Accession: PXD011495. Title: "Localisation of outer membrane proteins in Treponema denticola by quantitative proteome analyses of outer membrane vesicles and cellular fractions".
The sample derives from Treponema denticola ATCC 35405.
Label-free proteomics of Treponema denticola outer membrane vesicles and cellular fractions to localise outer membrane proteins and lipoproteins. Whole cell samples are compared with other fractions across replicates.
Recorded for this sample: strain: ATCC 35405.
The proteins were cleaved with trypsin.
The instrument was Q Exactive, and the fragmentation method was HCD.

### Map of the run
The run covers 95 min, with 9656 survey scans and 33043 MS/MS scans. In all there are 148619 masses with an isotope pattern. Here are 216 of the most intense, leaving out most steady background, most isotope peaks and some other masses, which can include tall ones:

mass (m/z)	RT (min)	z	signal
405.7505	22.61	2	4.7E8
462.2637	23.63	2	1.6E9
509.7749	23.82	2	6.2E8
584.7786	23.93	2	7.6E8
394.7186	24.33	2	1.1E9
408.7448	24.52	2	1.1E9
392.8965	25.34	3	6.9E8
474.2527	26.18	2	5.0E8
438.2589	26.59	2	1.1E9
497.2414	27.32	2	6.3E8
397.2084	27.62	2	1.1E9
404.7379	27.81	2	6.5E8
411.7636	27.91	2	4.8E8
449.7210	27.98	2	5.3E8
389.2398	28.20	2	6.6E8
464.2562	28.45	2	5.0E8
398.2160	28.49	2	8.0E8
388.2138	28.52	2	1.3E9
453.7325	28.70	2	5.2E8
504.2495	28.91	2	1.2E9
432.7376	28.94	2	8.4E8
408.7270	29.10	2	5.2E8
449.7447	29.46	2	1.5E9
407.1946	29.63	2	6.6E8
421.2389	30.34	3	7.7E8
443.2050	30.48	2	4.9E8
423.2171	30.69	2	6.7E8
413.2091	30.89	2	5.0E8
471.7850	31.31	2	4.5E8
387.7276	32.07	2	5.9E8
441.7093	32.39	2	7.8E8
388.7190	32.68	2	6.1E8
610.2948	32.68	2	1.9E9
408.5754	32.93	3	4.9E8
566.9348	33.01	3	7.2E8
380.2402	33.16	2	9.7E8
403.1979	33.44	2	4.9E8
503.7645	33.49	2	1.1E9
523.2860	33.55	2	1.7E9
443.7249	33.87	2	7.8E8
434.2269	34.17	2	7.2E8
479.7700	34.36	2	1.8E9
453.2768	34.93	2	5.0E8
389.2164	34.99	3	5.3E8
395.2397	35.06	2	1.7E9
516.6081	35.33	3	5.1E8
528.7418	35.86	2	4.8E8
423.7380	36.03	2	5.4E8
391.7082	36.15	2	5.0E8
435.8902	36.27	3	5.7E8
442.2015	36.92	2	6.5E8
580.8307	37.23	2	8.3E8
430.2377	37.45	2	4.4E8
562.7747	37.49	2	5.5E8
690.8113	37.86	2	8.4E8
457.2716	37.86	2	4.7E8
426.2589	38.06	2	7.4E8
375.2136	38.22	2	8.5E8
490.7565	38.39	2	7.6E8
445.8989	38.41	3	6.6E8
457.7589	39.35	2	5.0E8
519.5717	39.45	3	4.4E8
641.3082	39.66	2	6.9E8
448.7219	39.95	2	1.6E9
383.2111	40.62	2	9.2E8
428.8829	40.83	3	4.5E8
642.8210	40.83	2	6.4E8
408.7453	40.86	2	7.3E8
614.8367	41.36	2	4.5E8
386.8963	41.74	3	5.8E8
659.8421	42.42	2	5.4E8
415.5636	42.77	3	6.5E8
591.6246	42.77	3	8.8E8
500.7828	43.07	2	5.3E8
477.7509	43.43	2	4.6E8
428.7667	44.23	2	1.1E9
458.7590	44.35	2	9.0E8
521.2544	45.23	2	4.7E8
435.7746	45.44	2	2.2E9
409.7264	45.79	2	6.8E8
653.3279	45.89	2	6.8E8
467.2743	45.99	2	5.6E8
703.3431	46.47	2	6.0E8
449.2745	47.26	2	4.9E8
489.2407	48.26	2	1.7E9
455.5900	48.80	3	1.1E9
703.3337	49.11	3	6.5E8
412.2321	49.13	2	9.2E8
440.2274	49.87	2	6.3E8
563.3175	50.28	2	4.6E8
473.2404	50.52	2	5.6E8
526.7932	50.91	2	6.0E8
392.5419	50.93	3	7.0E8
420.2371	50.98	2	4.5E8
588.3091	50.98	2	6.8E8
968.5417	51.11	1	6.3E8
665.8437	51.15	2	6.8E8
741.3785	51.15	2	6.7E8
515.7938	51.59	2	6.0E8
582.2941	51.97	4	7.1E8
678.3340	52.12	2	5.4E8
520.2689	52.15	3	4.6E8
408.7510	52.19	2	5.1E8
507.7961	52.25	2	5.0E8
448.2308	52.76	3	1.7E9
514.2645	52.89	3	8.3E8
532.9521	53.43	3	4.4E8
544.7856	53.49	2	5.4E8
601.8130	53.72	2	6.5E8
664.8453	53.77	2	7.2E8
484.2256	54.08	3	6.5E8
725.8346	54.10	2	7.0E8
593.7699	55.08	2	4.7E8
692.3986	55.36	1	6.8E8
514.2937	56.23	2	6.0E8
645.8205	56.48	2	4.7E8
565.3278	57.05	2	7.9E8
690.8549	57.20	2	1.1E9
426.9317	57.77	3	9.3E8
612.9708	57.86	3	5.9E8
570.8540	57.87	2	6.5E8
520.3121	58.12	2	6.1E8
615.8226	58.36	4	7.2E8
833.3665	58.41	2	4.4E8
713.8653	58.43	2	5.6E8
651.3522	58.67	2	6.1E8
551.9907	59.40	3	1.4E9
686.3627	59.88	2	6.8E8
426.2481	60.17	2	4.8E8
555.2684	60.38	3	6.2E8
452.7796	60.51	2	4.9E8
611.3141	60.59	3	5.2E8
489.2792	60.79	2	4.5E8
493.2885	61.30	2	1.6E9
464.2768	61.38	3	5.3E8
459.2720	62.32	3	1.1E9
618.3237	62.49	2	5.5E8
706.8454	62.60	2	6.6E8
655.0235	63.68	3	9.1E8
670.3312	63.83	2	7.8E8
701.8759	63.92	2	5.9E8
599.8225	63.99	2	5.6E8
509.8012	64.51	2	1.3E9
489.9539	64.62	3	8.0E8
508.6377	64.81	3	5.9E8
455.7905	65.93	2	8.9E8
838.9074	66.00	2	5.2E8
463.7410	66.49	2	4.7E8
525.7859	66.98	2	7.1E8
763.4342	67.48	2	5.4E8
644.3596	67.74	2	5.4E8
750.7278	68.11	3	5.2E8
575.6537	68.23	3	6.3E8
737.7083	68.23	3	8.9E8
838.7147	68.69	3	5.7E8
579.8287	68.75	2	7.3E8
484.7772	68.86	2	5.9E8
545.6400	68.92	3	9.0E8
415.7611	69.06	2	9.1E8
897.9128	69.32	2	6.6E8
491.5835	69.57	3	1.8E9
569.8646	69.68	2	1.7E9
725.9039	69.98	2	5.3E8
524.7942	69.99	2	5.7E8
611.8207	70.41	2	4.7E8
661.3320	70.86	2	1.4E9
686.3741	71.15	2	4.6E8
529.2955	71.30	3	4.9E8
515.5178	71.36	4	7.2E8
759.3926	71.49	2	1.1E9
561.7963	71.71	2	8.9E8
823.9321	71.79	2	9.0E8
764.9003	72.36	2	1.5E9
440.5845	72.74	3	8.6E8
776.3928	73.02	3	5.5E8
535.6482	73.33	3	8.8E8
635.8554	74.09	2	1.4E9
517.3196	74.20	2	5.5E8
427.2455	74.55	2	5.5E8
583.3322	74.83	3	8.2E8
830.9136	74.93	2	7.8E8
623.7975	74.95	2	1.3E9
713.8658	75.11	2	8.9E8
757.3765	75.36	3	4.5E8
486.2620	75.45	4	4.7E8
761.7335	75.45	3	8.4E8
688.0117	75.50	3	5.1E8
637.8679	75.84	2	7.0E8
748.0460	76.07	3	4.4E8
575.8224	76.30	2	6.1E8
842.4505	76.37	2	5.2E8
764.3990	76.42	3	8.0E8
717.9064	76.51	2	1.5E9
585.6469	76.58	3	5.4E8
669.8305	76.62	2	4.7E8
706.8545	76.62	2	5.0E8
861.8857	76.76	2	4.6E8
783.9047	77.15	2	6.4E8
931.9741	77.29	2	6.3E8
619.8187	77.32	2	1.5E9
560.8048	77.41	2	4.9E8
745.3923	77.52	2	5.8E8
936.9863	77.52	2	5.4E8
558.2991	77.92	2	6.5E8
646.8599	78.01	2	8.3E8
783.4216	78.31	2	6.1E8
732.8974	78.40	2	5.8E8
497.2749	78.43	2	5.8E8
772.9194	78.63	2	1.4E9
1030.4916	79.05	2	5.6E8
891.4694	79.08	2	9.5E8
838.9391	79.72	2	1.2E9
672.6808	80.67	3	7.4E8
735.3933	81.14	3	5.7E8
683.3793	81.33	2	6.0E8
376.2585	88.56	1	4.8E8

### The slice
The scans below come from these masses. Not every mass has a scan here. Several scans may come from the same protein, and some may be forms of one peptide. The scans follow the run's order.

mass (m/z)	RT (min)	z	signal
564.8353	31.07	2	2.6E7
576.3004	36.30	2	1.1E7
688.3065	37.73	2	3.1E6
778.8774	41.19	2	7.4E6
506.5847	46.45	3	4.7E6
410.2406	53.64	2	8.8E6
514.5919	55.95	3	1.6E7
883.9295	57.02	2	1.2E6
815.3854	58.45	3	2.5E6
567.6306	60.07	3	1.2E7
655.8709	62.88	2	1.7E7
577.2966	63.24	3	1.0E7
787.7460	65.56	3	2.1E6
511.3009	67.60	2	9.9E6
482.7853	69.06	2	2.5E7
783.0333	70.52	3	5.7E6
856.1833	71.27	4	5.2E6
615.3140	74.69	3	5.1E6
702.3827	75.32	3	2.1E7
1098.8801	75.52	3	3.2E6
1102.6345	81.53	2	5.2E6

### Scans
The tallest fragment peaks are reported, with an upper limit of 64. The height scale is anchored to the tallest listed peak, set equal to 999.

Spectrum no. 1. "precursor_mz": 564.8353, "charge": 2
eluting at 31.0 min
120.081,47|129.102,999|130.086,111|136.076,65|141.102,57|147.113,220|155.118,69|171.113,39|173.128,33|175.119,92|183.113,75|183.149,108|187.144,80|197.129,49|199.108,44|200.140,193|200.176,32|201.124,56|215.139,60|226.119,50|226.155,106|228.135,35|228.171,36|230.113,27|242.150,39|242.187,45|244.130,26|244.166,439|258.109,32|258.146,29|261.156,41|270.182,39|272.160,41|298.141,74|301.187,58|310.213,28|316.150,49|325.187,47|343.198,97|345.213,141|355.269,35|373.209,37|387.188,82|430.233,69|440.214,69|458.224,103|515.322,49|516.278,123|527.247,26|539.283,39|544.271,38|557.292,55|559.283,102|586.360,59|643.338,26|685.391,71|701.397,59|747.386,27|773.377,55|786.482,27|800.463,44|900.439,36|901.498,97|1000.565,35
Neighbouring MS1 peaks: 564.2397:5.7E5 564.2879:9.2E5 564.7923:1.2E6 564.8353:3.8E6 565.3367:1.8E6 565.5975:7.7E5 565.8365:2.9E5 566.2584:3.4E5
Matched peaks:
mz,ion
147.113,y1
244.166,y2
345.213,y3
515.322,y5
586.360,y6
786.482,y8
901.498,y9
1000.565,y10
228.171,b2
343.198,b3
272.160,b5^2
685.391,b7
129.102,y1-H2O
130.086,y1-NH3
226.155,y2-H2O
325.187,b3-H2O
200.176,a2
242.150,internal VAA
298.141,internal VDT-H2O
316.150,internal VDT
387.188,internal DTVA
Peptide call: KVDTVAAVTPK (secure)

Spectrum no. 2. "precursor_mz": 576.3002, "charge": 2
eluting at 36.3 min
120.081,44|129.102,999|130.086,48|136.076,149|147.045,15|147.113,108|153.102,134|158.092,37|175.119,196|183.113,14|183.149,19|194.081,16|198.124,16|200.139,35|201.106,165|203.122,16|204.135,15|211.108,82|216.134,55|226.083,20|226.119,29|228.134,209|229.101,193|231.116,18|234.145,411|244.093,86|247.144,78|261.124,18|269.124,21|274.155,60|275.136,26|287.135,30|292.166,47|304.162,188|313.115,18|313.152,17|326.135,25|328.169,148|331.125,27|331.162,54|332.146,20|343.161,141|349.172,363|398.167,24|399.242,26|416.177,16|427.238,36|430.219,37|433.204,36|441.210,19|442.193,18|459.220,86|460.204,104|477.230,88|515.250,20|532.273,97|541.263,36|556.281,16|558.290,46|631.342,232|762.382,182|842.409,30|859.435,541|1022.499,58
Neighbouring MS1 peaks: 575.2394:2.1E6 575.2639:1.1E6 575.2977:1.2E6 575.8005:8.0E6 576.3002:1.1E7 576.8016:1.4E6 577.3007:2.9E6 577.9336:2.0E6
Matched peaks:
mz,ion
175.119,y1
304.162,y2
433.204,y3
532.273,y4
631.342,y5
762.382,y6
859.435,y7
430.219,y7^2
1022.499,y8
292.166,b2
158.092,y1-NH3
287.135,y2-NH3
416.177,y3-NH3
515.250,y4-NH3
842.409,y7-NH3
274.155,b2-H2O
275.136,b2-NH3
328.169,internal PMV
427.238,internal PMVV
556.281,internal PMVVE
136.076,imm Y
Peptide call: KYPMVVEER via the M+1 peak (secure)

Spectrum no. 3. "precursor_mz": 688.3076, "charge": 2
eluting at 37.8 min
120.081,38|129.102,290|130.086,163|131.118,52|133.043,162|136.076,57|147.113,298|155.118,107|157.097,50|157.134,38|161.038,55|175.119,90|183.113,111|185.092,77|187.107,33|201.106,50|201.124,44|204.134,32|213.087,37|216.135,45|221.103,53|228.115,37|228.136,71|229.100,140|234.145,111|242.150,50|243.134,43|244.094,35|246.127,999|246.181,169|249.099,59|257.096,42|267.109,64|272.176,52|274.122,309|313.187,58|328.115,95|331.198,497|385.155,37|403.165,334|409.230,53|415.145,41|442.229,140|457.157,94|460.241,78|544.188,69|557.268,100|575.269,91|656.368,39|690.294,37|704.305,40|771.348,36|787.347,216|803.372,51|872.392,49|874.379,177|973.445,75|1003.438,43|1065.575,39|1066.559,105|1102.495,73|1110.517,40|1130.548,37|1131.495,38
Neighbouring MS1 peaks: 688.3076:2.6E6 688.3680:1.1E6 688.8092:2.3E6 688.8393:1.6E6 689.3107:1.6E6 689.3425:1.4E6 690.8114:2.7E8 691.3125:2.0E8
Matched peaks:
mz,ion
147.113,y1
234.145,y2
331.198,y3
460.241,y4
575.269,y5
690.294,y6
787.347,y7
874.379,y8
973.445,y9
1102.495,y10
274.122,b2
403.165,b3
129.102,y1-H2O
130.086,y1-NH3
216.135,y2-H2O
313.187,y3-H2O
442.229,y4-H2O
385.155,b3-H2O
133.043,a1
246.127,a2
157.097,internal SP-CO
185.092,internal SP
187.107,internal VS
213.087,internal PD
243.134,internal LE
328.115,internal PDD
415.145,internal SPDD
457.157,internal PDDE
Peptide call: C(+57.02)LEVSPDDEPSK (secure)

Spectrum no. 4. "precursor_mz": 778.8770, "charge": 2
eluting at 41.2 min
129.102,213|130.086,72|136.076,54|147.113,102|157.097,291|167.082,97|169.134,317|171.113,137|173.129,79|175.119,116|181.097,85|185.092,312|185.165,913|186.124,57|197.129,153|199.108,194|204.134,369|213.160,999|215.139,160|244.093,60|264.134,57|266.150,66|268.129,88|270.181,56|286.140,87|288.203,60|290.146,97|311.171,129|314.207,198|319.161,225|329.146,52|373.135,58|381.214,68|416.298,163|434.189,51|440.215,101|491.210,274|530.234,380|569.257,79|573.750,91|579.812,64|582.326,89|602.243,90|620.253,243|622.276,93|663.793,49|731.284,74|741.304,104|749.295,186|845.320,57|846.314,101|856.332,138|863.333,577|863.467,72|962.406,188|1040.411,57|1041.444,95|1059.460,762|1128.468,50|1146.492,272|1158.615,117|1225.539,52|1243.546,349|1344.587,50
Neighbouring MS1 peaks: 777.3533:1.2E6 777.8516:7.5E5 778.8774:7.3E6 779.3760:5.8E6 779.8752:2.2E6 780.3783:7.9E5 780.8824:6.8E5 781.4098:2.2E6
Matched peaks:
mz,ion
147.113,y1
204.134,y2
319.161,y3
434.189,y4
491.210,y5
620.253,y6
749.295,y7
863.333,y8
962.406,y9
1059.460,y10
530.234,y10^2
1146.492,y11
573.750,y11^2
1243.546,y12
622.276,y12^2
1344.587,y13
213.160,b2
314.207,b3
129.102,y1-H2O
130.086,y1-NH3
186.124,y2-H2O
602.243,y6-H2O
731.284,y7-H2O
845.320,y8-H2O
846.314,y8-NH3
1041.444,y10-H2O
1225.539,y12-H2O
663.793,y13-H2O^2
185.165,a2
157.097,internal PS-CO
167.082,internal PS-H2O
169.134,internal PV-CO
171.113,internal TP-CO
181.097,internal TP-H2O
185.092,internal PS
197.129,internal PV
199.108,internal TP
215.139,internal LT
244.093,internal NE
268.129,internal TPS-H2O
286.140,internal TPS
311.171,internal PVN
373.135,internal NEE
381.214,internal PSPV
440.215,internal PVNE
569.257,internal PVNEE
Peptide call: VLTPSPVNEEGDDGK (secure)

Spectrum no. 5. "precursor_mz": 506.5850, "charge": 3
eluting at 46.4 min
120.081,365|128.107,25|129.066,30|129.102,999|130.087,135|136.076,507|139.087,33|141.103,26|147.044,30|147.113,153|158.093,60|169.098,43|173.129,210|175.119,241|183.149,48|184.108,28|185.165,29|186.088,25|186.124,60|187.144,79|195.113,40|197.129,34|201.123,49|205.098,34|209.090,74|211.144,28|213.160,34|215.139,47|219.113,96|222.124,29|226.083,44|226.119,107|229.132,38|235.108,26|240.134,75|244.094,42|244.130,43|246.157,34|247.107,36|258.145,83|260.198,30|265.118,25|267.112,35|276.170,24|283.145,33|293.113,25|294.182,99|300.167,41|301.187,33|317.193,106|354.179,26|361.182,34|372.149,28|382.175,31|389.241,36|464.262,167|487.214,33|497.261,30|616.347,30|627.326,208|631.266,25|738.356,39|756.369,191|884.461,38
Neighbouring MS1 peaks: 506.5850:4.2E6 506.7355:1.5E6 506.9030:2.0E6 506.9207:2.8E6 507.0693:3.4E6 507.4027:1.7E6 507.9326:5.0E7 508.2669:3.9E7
Matched peaks:
mz,ion
175.119,y1
246.157,y2
317.193,y3
464.262,y4
627.326,y5
756.369,y6
884.461,y7
244.130,b2
487.214,b4
158.093,y1-NH3
229.132,y2-NH3
300.167,y3-NH3
738.356,y6-H2O
226.119,b2-H2O
354.179,b3-H2O
235.108,b4-H2O^2
219.113,internal FA
240.134,internal KE-H2O
244.094,internal QD
258.145,internal KE
265.118,internal EY-CO
276.170,internal FK
293.113,internal EY
382.175,internal YFA
120.081,imm F
136.076,imm Y
Peptide call: DKQDFKEYFAAR (secure)

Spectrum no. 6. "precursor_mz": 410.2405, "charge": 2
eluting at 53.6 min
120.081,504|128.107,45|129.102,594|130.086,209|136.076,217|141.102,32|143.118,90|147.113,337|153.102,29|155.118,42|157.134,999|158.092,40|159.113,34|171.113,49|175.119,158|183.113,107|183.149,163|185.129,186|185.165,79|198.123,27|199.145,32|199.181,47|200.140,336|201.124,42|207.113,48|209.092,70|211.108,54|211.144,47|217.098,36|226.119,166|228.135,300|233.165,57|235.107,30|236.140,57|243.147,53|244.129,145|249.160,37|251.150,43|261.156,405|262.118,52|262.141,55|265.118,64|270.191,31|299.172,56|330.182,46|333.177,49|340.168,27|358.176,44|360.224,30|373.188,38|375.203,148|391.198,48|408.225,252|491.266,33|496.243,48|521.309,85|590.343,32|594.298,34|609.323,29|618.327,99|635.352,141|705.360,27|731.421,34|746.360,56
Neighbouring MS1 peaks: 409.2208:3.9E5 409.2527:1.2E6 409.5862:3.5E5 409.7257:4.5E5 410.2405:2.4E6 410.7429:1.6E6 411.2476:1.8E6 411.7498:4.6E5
Matched peaks:
mz,ion
147.113,y1
261.156,y2
408.225,y3
521.309,y4
635.352,y5
185.129,b2
299.172,b3
129.102,y1-H2O
130.086,y1-NH3
243.147,y2-H2O
244.129,y2-NH3
391.198,y3-NH3
618.327,y5-NH3
157.134,a2
200.140,internal LN-CO
228.135,internal LN
262.118,internal FN
375.203,internal NLF
120.081,imm F
Peptide call: ALNLFNK (secure)

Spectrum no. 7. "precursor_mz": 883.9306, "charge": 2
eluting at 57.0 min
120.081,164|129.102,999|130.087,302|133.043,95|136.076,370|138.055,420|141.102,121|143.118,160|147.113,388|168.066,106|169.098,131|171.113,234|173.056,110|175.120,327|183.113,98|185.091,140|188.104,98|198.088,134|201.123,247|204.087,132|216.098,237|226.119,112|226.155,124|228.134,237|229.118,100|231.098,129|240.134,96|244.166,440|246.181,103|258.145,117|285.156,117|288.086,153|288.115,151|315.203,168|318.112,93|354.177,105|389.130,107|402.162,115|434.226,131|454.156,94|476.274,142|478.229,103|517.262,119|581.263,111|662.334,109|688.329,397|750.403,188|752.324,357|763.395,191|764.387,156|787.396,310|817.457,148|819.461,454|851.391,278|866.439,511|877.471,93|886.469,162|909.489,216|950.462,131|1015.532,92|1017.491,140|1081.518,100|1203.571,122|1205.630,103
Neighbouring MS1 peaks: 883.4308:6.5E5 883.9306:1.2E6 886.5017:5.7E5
Matched peaks:
mz,ion
147.113,y1
434.226,y4
581.263,y5
752.324,y7
851.391,y8
950.462,y9
171.113,b2
129.102,y1-H2O
130.087,y1-NH3
258.145,y2-H2O
517.262,y5-CH4SO
688.329,y7-CH4SO
787.396,y8-CH4SO
886.469,y9-CH4SO
1203.571,y12-CH4SO
143.118,a2
Peptide call: IGINTGEMVVGNM(+15.99)GTEK via the M+1 peak (secure)

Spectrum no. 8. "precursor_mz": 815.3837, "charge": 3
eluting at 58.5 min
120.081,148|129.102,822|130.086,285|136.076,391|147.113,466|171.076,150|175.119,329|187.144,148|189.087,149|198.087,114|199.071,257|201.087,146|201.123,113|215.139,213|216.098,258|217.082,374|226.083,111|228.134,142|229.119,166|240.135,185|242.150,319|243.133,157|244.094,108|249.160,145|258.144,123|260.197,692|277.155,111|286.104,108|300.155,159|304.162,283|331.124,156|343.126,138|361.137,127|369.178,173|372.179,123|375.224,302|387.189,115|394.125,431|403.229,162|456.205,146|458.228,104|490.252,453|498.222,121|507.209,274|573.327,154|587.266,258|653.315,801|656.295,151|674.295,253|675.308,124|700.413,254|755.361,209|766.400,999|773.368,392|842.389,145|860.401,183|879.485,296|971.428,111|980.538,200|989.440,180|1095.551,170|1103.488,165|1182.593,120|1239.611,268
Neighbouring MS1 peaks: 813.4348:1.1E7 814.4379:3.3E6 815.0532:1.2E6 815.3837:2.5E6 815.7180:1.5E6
Matched peaks:
mz,ion
147.113,y1
260.197,y2
375.224,y3
490.252,y4
653.315,y5
766.400,y6
879.485,y7
980.538,y8
1095.551,y9
1182.593,y10
1239.611,y11
258.144,b2
387.189,b3
458.228,b4
587.266,b5
674.295,b6
773.368,b7
860.401,b8
989.440,b9
1103.488,b10
129.102,y1-H2O
130.086,y1-NH3
240.135,b2-H2O
369.178,b3-H2O
656.295,b6-H2O
755.361,b7-H2O
842.389,b8-H2O
971.428,b9-H2O
187.144,internal TI-CO
189.087,internal ES-CO
198.087,internal NT-H2O
199.071,internal ES-H2O
201.087,internal EA
201.123,internal DL-CO
215.139,internal TI
216.098,internal NT
217.082,internal ES
226.083,internal EN-H2O
229.119,internal DL
244.094,internal EN
249.160,internal LY-CO
277.155,internal LY
331.124,internal SEN
361.137,internal TGSD
394.125,internal YDD
507.209,internal LYDD
136.076,imm Y
Peptide call: KEEAESVSENTGSDTILYDDLK via the M+1 peak (secure)

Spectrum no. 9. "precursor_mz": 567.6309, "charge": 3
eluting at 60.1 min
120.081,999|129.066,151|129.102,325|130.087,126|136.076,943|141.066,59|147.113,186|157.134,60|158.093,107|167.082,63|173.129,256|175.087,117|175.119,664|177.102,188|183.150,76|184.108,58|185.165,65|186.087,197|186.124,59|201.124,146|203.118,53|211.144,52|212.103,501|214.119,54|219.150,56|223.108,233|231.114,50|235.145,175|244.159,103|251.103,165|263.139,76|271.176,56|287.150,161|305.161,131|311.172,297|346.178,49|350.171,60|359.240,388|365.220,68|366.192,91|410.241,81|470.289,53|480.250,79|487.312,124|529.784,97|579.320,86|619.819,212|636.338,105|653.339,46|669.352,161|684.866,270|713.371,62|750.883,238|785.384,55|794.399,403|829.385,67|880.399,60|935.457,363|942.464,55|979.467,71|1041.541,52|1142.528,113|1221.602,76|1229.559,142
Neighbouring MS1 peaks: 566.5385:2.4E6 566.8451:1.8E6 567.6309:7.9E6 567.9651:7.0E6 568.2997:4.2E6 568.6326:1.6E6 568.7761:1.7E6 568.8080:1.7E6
Matched peaks:
mz,ion
175.119,y1
487.312,y4
244.159,y4^2
366.192,y6^2
480.250,y8^2
529.784,y9^2
579.320,y10^2
636.338,y11^2
684.866,y12^2
129.066,b2
186.087,b3
470.289,y4-NH3
713.371,y6-H2O
829.385,y7-NH3
942.464,y8-NH3
1041.541,y9-NH3
158.093,a3
311.172,internal PNV
410.241,internal PNVV
120.081,imm F
Peptide call: GAGFPNVVIDEDGVRR (secure)

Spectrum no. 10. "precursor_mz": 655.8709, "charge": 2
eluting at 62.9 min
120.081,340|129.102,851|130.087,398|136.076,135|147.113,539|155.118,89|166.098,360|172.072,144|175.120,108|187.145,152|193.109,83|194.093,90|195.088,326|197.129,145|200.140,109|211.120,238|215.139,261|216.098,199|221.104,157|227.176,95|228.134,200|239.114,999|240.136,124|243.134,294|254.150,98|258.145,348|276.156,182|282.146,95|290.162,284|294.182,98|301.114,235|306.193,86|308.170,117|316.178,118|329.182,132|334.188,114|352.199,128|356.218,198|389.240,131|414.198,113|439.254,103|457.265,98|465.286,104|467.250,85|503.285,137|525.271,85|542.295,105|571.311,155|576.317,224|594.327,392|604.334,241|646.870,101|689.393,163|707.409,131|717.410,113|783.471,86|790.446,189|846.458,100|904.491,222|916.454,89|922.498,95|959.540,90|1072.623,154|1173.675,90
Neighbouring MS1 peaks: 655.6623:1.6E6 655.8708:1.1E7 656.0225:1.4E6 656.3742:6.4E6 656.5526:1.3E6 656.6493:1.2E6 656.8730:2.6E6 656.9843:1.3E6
Matched peaks:
mz,ion
147.113,y1
276.156,y2
389.240,y3
503.285,y4
604.334,y5
717.410,y6
846.458,y7
959.540,y8
1072.623,y9
1173.675,y10
239.114,b2
352.199,b3
465.286,b4
594.327,b5
707.409,b6
922.498,b8
129.102,y1-H2O
130.087,y1-NH3
258.145,y2-H2O
221.104,b2-H2O
334.188,b3-H2O
576.317,b5-H2O
689.393,b6-H2O
790.446,b7-H2O
904.491,b8-H2O
211.120,a2
646.870,precursor-H2O^2
187.145,internal TL-CO
197.129,internal TL-H2O
200.140,internal NL-CO
215.139,internal TL
216.098,internal TN
227.176,internal LL
228.134,internal NL
243.134,internal LE
329.182,internal ITN
356.218,internal LLE
457.265,internal TLLE
Peptide call: HTLLEITNLEK (secure)

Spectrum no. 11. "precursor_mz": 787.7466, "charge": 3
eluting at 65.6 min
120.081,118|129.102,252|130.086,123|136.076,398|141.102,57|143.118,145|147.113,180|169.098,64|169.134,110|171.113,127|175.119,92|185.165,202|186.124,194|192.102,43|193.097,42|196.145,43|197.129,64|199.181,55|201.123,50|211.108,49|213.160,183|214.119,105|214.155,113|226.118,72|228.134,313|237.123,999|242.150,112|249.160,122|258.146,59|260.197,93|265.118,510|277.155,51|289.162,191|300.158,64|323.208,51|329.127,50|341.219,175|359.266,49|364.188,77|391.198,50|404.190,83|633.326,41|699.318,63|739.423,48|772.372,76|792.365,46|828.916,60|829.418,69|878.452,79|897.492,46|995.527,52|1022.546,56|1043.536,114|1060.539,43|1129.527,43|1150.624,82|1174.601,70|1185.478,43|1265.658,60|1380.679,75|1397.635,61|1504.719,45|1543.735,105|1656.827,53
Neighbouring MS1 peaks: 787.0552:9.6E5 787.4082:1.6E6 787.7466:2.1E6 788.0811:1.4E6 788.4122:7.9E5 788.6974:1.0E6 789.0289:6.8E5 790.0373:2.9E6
Matched peaks:
mz,ion
147.113,y1
260.197,y2
359.266,y3
1150.624,y9
1265.658,y10
633.326,y10^2
1380.679,y11
1543.735,y12
772.372,y12^2
1656.827,y13
828.916,y13^2
878.452,y14^2
265.118,b2
364.188,b3
129.102,y1-H2O
130.086,y1-NH3
237.123,a2
185.165,internal IV-CO
213.160,internal IV
214.155,internal QI-CO
228.134,internal VQ
242.150,internal QI
249.160,internal IY-CO
277.155,internal IY
341.219,internal VQI
391.198,internal YVQ
136.076,imm Y
829.418,y13^2+i
Peptide call: TYVQIVIYDDKYNRDDVLK via the M+1 peak (secure)

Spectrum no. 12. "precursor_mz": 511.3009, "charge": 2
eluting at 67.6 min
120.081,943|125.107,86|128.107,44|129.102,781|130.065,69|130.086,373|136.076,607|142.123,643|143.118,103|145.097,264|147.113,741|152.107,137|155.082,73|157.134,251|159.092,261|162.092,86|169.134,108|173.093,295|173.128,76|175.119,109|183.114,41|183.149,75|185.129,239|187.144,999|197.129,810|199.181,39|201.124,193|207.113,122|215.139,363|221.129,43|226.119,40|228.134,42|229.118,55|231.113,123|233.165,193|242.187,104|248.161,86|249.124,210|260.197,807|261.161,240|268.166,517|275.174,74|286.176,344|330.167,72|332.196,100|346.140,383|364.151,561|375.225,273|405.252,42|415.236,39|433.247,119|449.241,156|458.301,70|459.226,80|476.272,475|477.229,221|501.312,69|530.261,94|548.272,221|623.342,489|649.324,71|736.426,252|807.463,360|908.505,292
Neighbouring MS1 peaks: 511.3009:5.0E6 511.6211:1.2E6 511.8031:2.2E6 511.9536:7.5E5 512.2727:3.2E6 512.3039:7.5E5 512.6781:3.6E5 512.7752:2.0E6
Matched peaks:
mz,ion
147.113,y1
260.197,y2
375.225,y3
476.272,y4
623.342,y5
736.426,y6
807.463,y7
908.505,y8
215.139,b2
286.176,b3
129.102,y1-H2O
130.086,y1-NH3
242.187,y2-H2O
197.129,b2-H2O
268.166,b3-H2O
187.144,a2
145.097,internal TA-CO
155.082,internal TA-H2O
157.134,internal AL-CO
173.093,internal TA
185.129,internal AL
201.124,internal DI-CO
221.129,internal FT-CO
229.118,internal DI
231.113,internal FT-H2O
233.165,internal LF-CO
249.124,internal FT
261.161,internal LF
330.167,internal TDI
332.196,internal ALF
346.140,internal FTD-H2O
364.151,internal FTD
433.247,internal TALF
120.081,imm F
Peptide call: ITALFTDIK (secure)

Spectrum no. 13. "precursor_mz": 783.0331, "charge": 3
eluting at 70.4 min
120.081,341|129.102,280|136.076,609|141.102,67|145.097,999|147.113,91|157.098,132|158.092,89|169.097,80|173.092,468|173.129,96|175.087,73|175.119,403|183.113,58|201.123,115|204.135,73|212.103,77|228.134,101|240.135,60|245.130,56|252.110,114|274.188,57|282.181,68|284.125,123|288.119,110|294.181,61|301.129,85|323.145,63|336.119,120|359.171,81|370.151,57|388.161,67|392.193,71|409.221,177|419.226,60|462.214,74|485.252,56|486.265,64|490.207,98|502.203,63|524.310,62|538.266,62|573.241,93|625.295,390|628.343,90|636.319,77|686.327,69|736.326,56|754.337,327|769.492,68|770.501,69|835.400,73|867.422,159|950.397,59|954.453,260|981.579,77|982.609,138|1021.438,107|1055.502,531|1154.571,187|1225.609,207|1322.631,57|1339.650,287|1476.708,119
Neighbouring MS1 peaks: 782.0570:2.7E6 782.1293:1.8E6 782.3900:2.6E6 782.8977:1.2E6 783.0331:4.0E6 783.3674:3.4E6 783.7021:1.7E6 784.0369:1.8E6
Matched peaks:
mz,ion
175.119,y1
409.221,y3
538.266,y4
625.295,y5
754.337,y6
867.422,y7
954.453,y8
1055.502,y9
1154.571,y10
1225.609,y11
1339.650,y12
1476.708,y13
173.092,b2
288.119,b3
158.092,y1-NH3
392.193,y3-NH3
736.326,y6-H2O
1322.631,y12-NH3
145.097,a2
173.129,internal LS-CO
183.113,internal LS-H2O
201.123,internal LS
252.110,internal HN
301.129,internal YH
323.145,internal HNA
336.119,internal DGY
370.151,internal SYH-H2O
388.161,internal SYH
502.203,internal SYHN
136.076,imm Y
Peptide call: TADGYLSYHNAVTSLESEYAR (secure)

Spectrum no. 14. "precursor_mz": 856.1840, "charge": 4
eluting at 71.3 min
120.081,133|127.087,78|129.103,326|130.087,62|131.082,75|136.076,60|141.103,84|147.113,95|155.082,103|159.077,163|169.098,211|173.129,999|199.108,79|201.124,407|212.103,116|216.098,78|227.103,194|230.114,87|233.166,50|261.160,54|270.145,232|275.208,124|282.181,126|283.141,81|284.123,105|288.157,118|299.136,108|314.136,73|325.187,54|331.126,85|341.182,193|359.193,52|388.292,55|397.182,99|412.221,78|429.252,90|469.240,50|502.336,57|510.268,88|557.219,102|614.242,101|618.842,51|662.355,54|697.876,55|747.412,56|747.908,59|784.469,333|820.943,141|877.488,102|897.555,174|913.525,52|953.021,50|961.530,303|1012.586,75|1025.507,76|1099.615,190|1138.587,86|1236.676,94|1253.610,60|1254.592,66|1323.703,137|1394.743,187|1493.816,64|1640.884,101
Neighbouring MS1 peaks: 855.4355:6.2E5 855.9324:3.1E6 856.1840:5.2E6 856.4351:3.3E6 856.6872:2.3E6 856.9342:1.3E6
Matched peaks:
mz,ion
147.113,y1
275.208,y2
388.292,y3
502.336,y4
784.469,y7
897.555,y8
1012.586,y9
1099.615,y10
1236.676,y11
618.842,y11^2
1323.703,y12
662.355,y12^2
1394.743,y13
697.876,y13^2
1493.816,y14
747.412,y14^2
1640.884,y15
820.943,y15^2
877.488,y16^2
961.530,y18^2
201.124,b2
288.157,b3
359.193,b4
129.103,y1-H2O
130.087,y1-NH3
953.021,y18-NH3^2
270.145,b3-H2O
341.182,b4-H2O
412.221,b5-H2O
469.240,b6-H2O
173.129,a2
127.087,internal GP-CO
131.082,internal SA-CO
141.103,internal PA-CO
155.082,internal GP
159.077,internal SA
169.098,internal PA
199.108,internal PE-CO
212.103,internal NP
216.098,internal SQ
227.103,internal PE
230.114,internal SAA
233.166,internal IF-CO
261.160,internal IF
282.181,internal PAI
283.141,internal NPA
284.123,internal GPE
314.136,internal PES
325.187,internal LPN
331.126,internal SQD
397.182,internal NNPA
429.252,internal PAIF
510.268,internal PNANL
557.219,internal PESQD
120.081,imm F
747.908,y14^2+i
Peptide call: SISAAGPESQDLDNNPAIFVASHSDLPNANLKK via the M+1 peak (probable)

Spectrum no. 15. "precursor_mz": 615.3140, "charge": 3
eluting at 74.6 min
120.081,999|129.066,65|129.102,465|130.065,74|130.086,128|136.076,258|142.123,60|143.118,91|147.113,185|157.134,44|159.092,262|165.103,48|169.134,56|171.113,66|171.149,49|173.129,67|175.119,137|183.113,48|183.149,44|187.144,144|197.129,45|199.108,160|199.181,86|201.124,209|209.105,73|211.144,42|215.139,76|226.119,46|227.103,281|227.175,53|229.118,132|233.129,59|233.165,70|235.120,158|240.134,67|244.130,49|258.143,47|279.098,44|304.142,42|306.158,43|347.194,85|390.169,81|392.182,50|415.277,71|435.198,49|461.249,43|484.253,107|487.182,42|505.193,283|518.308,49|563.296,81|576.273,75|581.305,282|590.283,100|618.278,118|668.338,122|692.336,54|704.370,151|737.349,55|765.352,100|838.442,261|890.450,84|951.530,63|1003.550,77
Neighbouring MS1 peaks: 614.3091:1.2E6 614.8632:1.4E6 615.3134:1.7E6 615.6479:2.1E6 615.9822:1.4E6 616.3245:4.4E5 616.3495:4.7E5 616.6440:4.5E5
Matched peaks:
mz,ion
147.113,y1
347.194,y3
484.253,y4
581.305,y5
668.338,y6
838.442,y8
951.530,y9
129.066,b2
226.119,b3
129.102,y1-H2O
130.086,y1-NH3
258.143,y2-H2O
563.296,y5-H2O
306.158,internal PHA
390.169,internal PEY
392.182,internal YDL
435.198,internal PHAE
505.193,internal PEYD
618.278,internal PEYDL
765.352,internal PEYDLF
120.081,imm F
136.076,imm Y
Peptide call: GAPEYDLFIGLSPHAEK (secure)

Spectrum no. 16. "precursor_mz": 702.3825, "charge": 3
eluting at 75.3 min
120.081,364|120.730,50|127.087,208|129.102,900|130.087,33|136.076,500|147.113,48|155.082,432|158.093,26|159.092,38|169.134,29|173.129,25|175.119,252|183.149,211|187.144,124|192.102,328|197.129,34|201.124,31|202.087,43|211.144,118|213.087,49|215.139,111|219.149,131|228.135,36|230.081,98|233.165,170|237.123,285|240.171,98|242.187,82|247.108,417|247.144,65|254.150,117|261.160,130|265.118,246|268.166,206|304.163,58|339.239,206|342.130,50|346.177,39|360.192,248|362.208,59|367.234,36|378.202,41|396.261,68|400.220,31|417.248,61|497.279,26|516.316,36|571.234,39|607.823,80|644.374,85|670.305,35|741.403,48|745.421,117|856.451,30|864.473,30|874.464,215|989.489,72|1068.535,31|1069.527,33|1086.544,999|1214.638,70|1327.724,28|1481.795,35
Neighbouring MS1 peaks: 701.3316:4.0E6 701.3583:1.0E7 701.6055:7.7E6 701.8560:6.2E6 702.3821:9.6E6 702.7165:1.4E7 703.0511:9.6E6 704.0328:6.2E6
Matched peaks:
mz,ion
175.119,y1
304.163,y2
417.248,y3
516.316,y4
644.374,y6
745.421,y7
874.464,y8
989.489,y9
1086.544,y10
1214.638,y11
607.823,y11^2
1327.724,y12
1481.795,y14
741.403,y14^2
864.473,y16^2
265.118,b2
378.202,b3
158.093,y1-NH3
400.220,y3-NH3
856.451,y8-H2O
1068.535,y10-H2O
1069.527,y10-NH3
247.108,b2-H2O
360.192,b3-H2O
237.123,a2
127.087,internal GP-CO
155.082,internal GP
183.149,internal PL-CO
187.144,internal TI-CO
197.129,internal TI-H2O
211.144,internal PL
213.087,internal PD
215.139,internal TI
219.149,internal FV-CO
228.135,internal GAV
233.165,internal IF-CO
242.187,internal LK
247.144,internal FV
254.150,internal VGP
261.160,internal IF
268.166,internal GPL
339.239,internal PLK
342.130,internal PDE
362.208,internal TIF
367.234,internal VGPL
396.261,internal GPLK
571.234,internal PDETGA
120.081,imm F
136.076,imm Y
Peptide call: YTIFVGPLKPDETGAVLER (secure)

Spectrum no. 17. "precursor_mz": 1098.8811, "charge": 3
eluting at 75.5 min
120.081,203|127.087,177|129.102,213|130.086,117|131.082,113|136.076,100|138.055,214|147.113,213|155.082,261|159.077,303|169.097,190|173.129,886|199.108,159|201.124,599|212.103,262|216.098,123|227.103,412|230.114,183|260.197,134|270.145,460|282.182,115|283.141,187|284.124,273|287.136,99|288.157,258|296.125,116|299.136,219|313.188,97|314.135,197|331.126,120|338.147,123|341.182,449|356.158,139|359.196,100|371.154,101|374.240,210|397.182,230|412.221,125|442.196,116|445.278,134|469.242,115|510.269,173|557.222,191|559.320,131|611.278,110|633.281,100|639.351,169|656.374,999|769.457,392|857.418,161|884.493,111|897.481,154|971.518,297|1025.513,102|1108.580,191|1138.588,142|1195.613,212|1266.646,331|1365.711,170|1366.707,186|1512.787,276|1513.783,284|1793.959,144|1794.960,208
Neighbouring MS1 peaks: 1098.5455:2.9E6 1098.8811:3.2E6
Matched peaks:
mz,ion
147.113,y1
260.197,y2
374.240,y3
445.278,y4
559.320,y5
656.374,y6
769.457,y7
884.493,y8
971.518,y9
1108.580,y10
1195.613,y11
1266.646,y12
1365.711,y13
1512.787,y14
1793.959,y17
897.481,y17^2
201.124,b2
288.157,b3
359.196,b4
129.102,y1-H2O
130.086,y1-NH3
639.351,y6-NH3
270.145,b3-H2O
341.182,b4-H2O
412.221,b5-H2O
469.242,b6-H2O
173.129,a2
127.087,internal GP-CO
131.082,internal SA-CO
155.082,internal GP
159.077,internal SA
169.097,internal PA
199.108,internal PE-CO
212.103,internal NP
216.098,internal SQ
227.103,internal PE
230.114,internal SAA
282.182,internal PAI
283.141,internal NPA
284.124,internal GPE
287.136,internal SAAG
296.125,internal PES-H2O
314.135,internal PES
331.126,internal SQD
371.154,internal GPES
397.182,internal NNPA
442.196,internal PESQ
510.269,internal PNANL
557.222,internal PESQD
120.081,imm F
1366.707,y13+i
1513.783,y14+i
1794.960,y17+i
Peptide call: SISAAGPESQDLDNNPAIFVASHSDLPNANLK via the M+2 peak (probable)

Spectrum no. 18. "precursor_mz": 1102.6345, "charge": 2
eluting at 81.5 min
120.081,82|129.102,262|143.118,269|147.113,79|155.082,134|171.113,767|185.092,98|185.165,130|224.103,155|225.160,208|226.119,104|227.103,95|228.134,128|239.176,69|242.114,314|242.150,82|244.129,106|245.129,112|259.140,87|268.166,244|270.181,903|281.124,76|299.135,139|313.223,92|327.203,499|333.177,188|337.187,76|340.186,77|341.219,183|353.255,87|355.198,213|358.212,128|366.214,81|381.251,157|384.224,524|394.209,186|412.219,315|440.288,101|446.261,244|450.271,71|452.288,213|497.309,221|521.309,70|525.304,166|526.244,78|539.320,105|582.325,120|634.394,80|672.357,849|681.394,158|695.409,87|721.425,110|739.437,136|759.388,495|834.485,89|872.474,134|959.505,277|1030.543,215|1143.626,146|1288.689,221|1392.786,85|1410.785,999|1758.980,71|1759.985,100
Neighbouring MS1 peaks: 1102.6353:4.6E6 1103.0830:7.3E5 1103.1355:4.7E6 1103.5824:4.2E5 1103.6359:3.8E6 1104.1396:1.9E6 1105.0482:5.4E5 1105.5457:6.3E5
Matched peaks:
mz,ion
147.113,y1
333.177,y3
446.261,y4
672.357,y6
759.388,y7
872.474,y8
959.505,y9
1030.543,y10
1143.626,y11
1410.785,y14
171.113,b2
270.181,b3
440.288,b5
681.394,b8
129.102,y1-H2O
1392.786,y14-H2O
143.118,a2
155.082,internal GP
185.092,internal PS
224.103,internal GPS-H2O
227.103,internal PE
242.114,internal GPS
268.166,internal IGP
299.135,internal GPSG
340.186,internal PEL
355.198,internal IGPS
381.251,internal IPGL
452.288,internal PGLLA
539.320,internal PGLLAS
Peptide call: AVVIGPSGIPGLLASLSPELGEK (secure)

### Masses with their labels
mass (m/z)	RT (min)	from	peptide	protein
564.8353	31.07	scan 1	KVDTVAAVTPK	Lipoprotein, putative (Q73NG7)
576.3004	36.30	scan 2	KYPMVVEER via the M+1 peak	Lipoprotein, putative (Q73NG7)
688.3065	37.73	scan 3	C(+57.02)LEVSPDDEPSK	Adenylate/guanylate cyclase catalytic domain protein (Q73P67)
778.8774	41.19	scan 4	VLTPSPVNEEGDDGK	Lipoprotein, putative (Q73NG7)
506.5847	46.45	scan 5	DKQDFKEYFAAR	Adenylate/guanylate cyclase catalytic domain protein (Q73P67)
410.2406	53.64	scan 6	ALNLFNK	Adenylate/guanylate cyclase catalytic domain protein (Q73P67)
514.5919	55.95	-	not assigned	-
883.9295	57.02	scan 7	IGINTGEMVVGNM(+15.99)GTEK via the M+1 peak	Adenylate/guanylate cyclase catalytic domain protein (Q73P67)
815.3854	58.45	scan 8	KEEAESVSENTGSDTILYDDLK via the M+1 peak	Lipoprotein, putative (Q73NG7)
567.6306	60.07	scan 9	GAGFPNVVIDEDGVRR	Adenylate/guanylate cyclase catalytic domain protein (Q73P67)
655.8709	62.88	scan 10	HTLLEITNLEK	Lipoprotein, putative (Q73NG7)
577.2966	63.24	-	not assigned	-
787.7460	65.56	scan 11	TYVQIVIYDDKYNRDDVLK via the M+1 peak	Lipoprotein, putative (Q73NG7)
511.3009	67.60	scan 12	ITALFTDIK	Adenylate/guanylate cyclase catalytic domain protein (Q73P67)
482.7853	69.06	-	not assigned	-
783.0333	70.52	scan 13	TADGYLSYHNAVTSLESEYAR	Adenylate/guanylate cyclase catalytic domain protein (Q73P67)
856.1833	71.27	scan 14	SISAAGPESQDLDNNPAIFVASHSDLPNANLKK via the M+1 peak	Lipoprotein, putative (Q73NG7)
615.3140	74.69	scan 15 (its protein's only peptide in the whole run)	GAPEYDLFIGLSPHAEK	Uncharacterized protein (Q73LT6) (rests on one peptide)
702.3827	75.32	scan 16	YTIFVGPLKPDETGAVLER	Lipoprotein, putative (Q73NG7)
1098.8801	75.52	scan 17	SISAAGPESQDLDNNPAIFVASHSDLPNANLK via the M+2 peak	Lipoprotein, putative (Q73NG7)
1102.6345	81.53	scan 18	AVVIGPSGIPGLLASLSPELGEK	Lipoprotein, putative (Q73NG7)

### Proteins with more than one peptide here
- Scans 1, 2, 4, 8, 10, 11, 14, 16, 17 and 18: 10 peptides of Lipoprotein, putative (TDE_1185, Q73NG7). These scans cover residues 49-59, 65-87, 100-168, 304-314, 386-404, 409-417 and 425-443 of its 458 residues.
- Scans 3, 5, 6, 7, 9, 12 and 13: 7 peptides of Adenylate/guanylate cyclase catalytic domain protein (TDE_0932, Q73P67). These scans cover residues 269-284, 400-420, 432-443, 676-684, 777-793 and 890-908 of its 936 residues.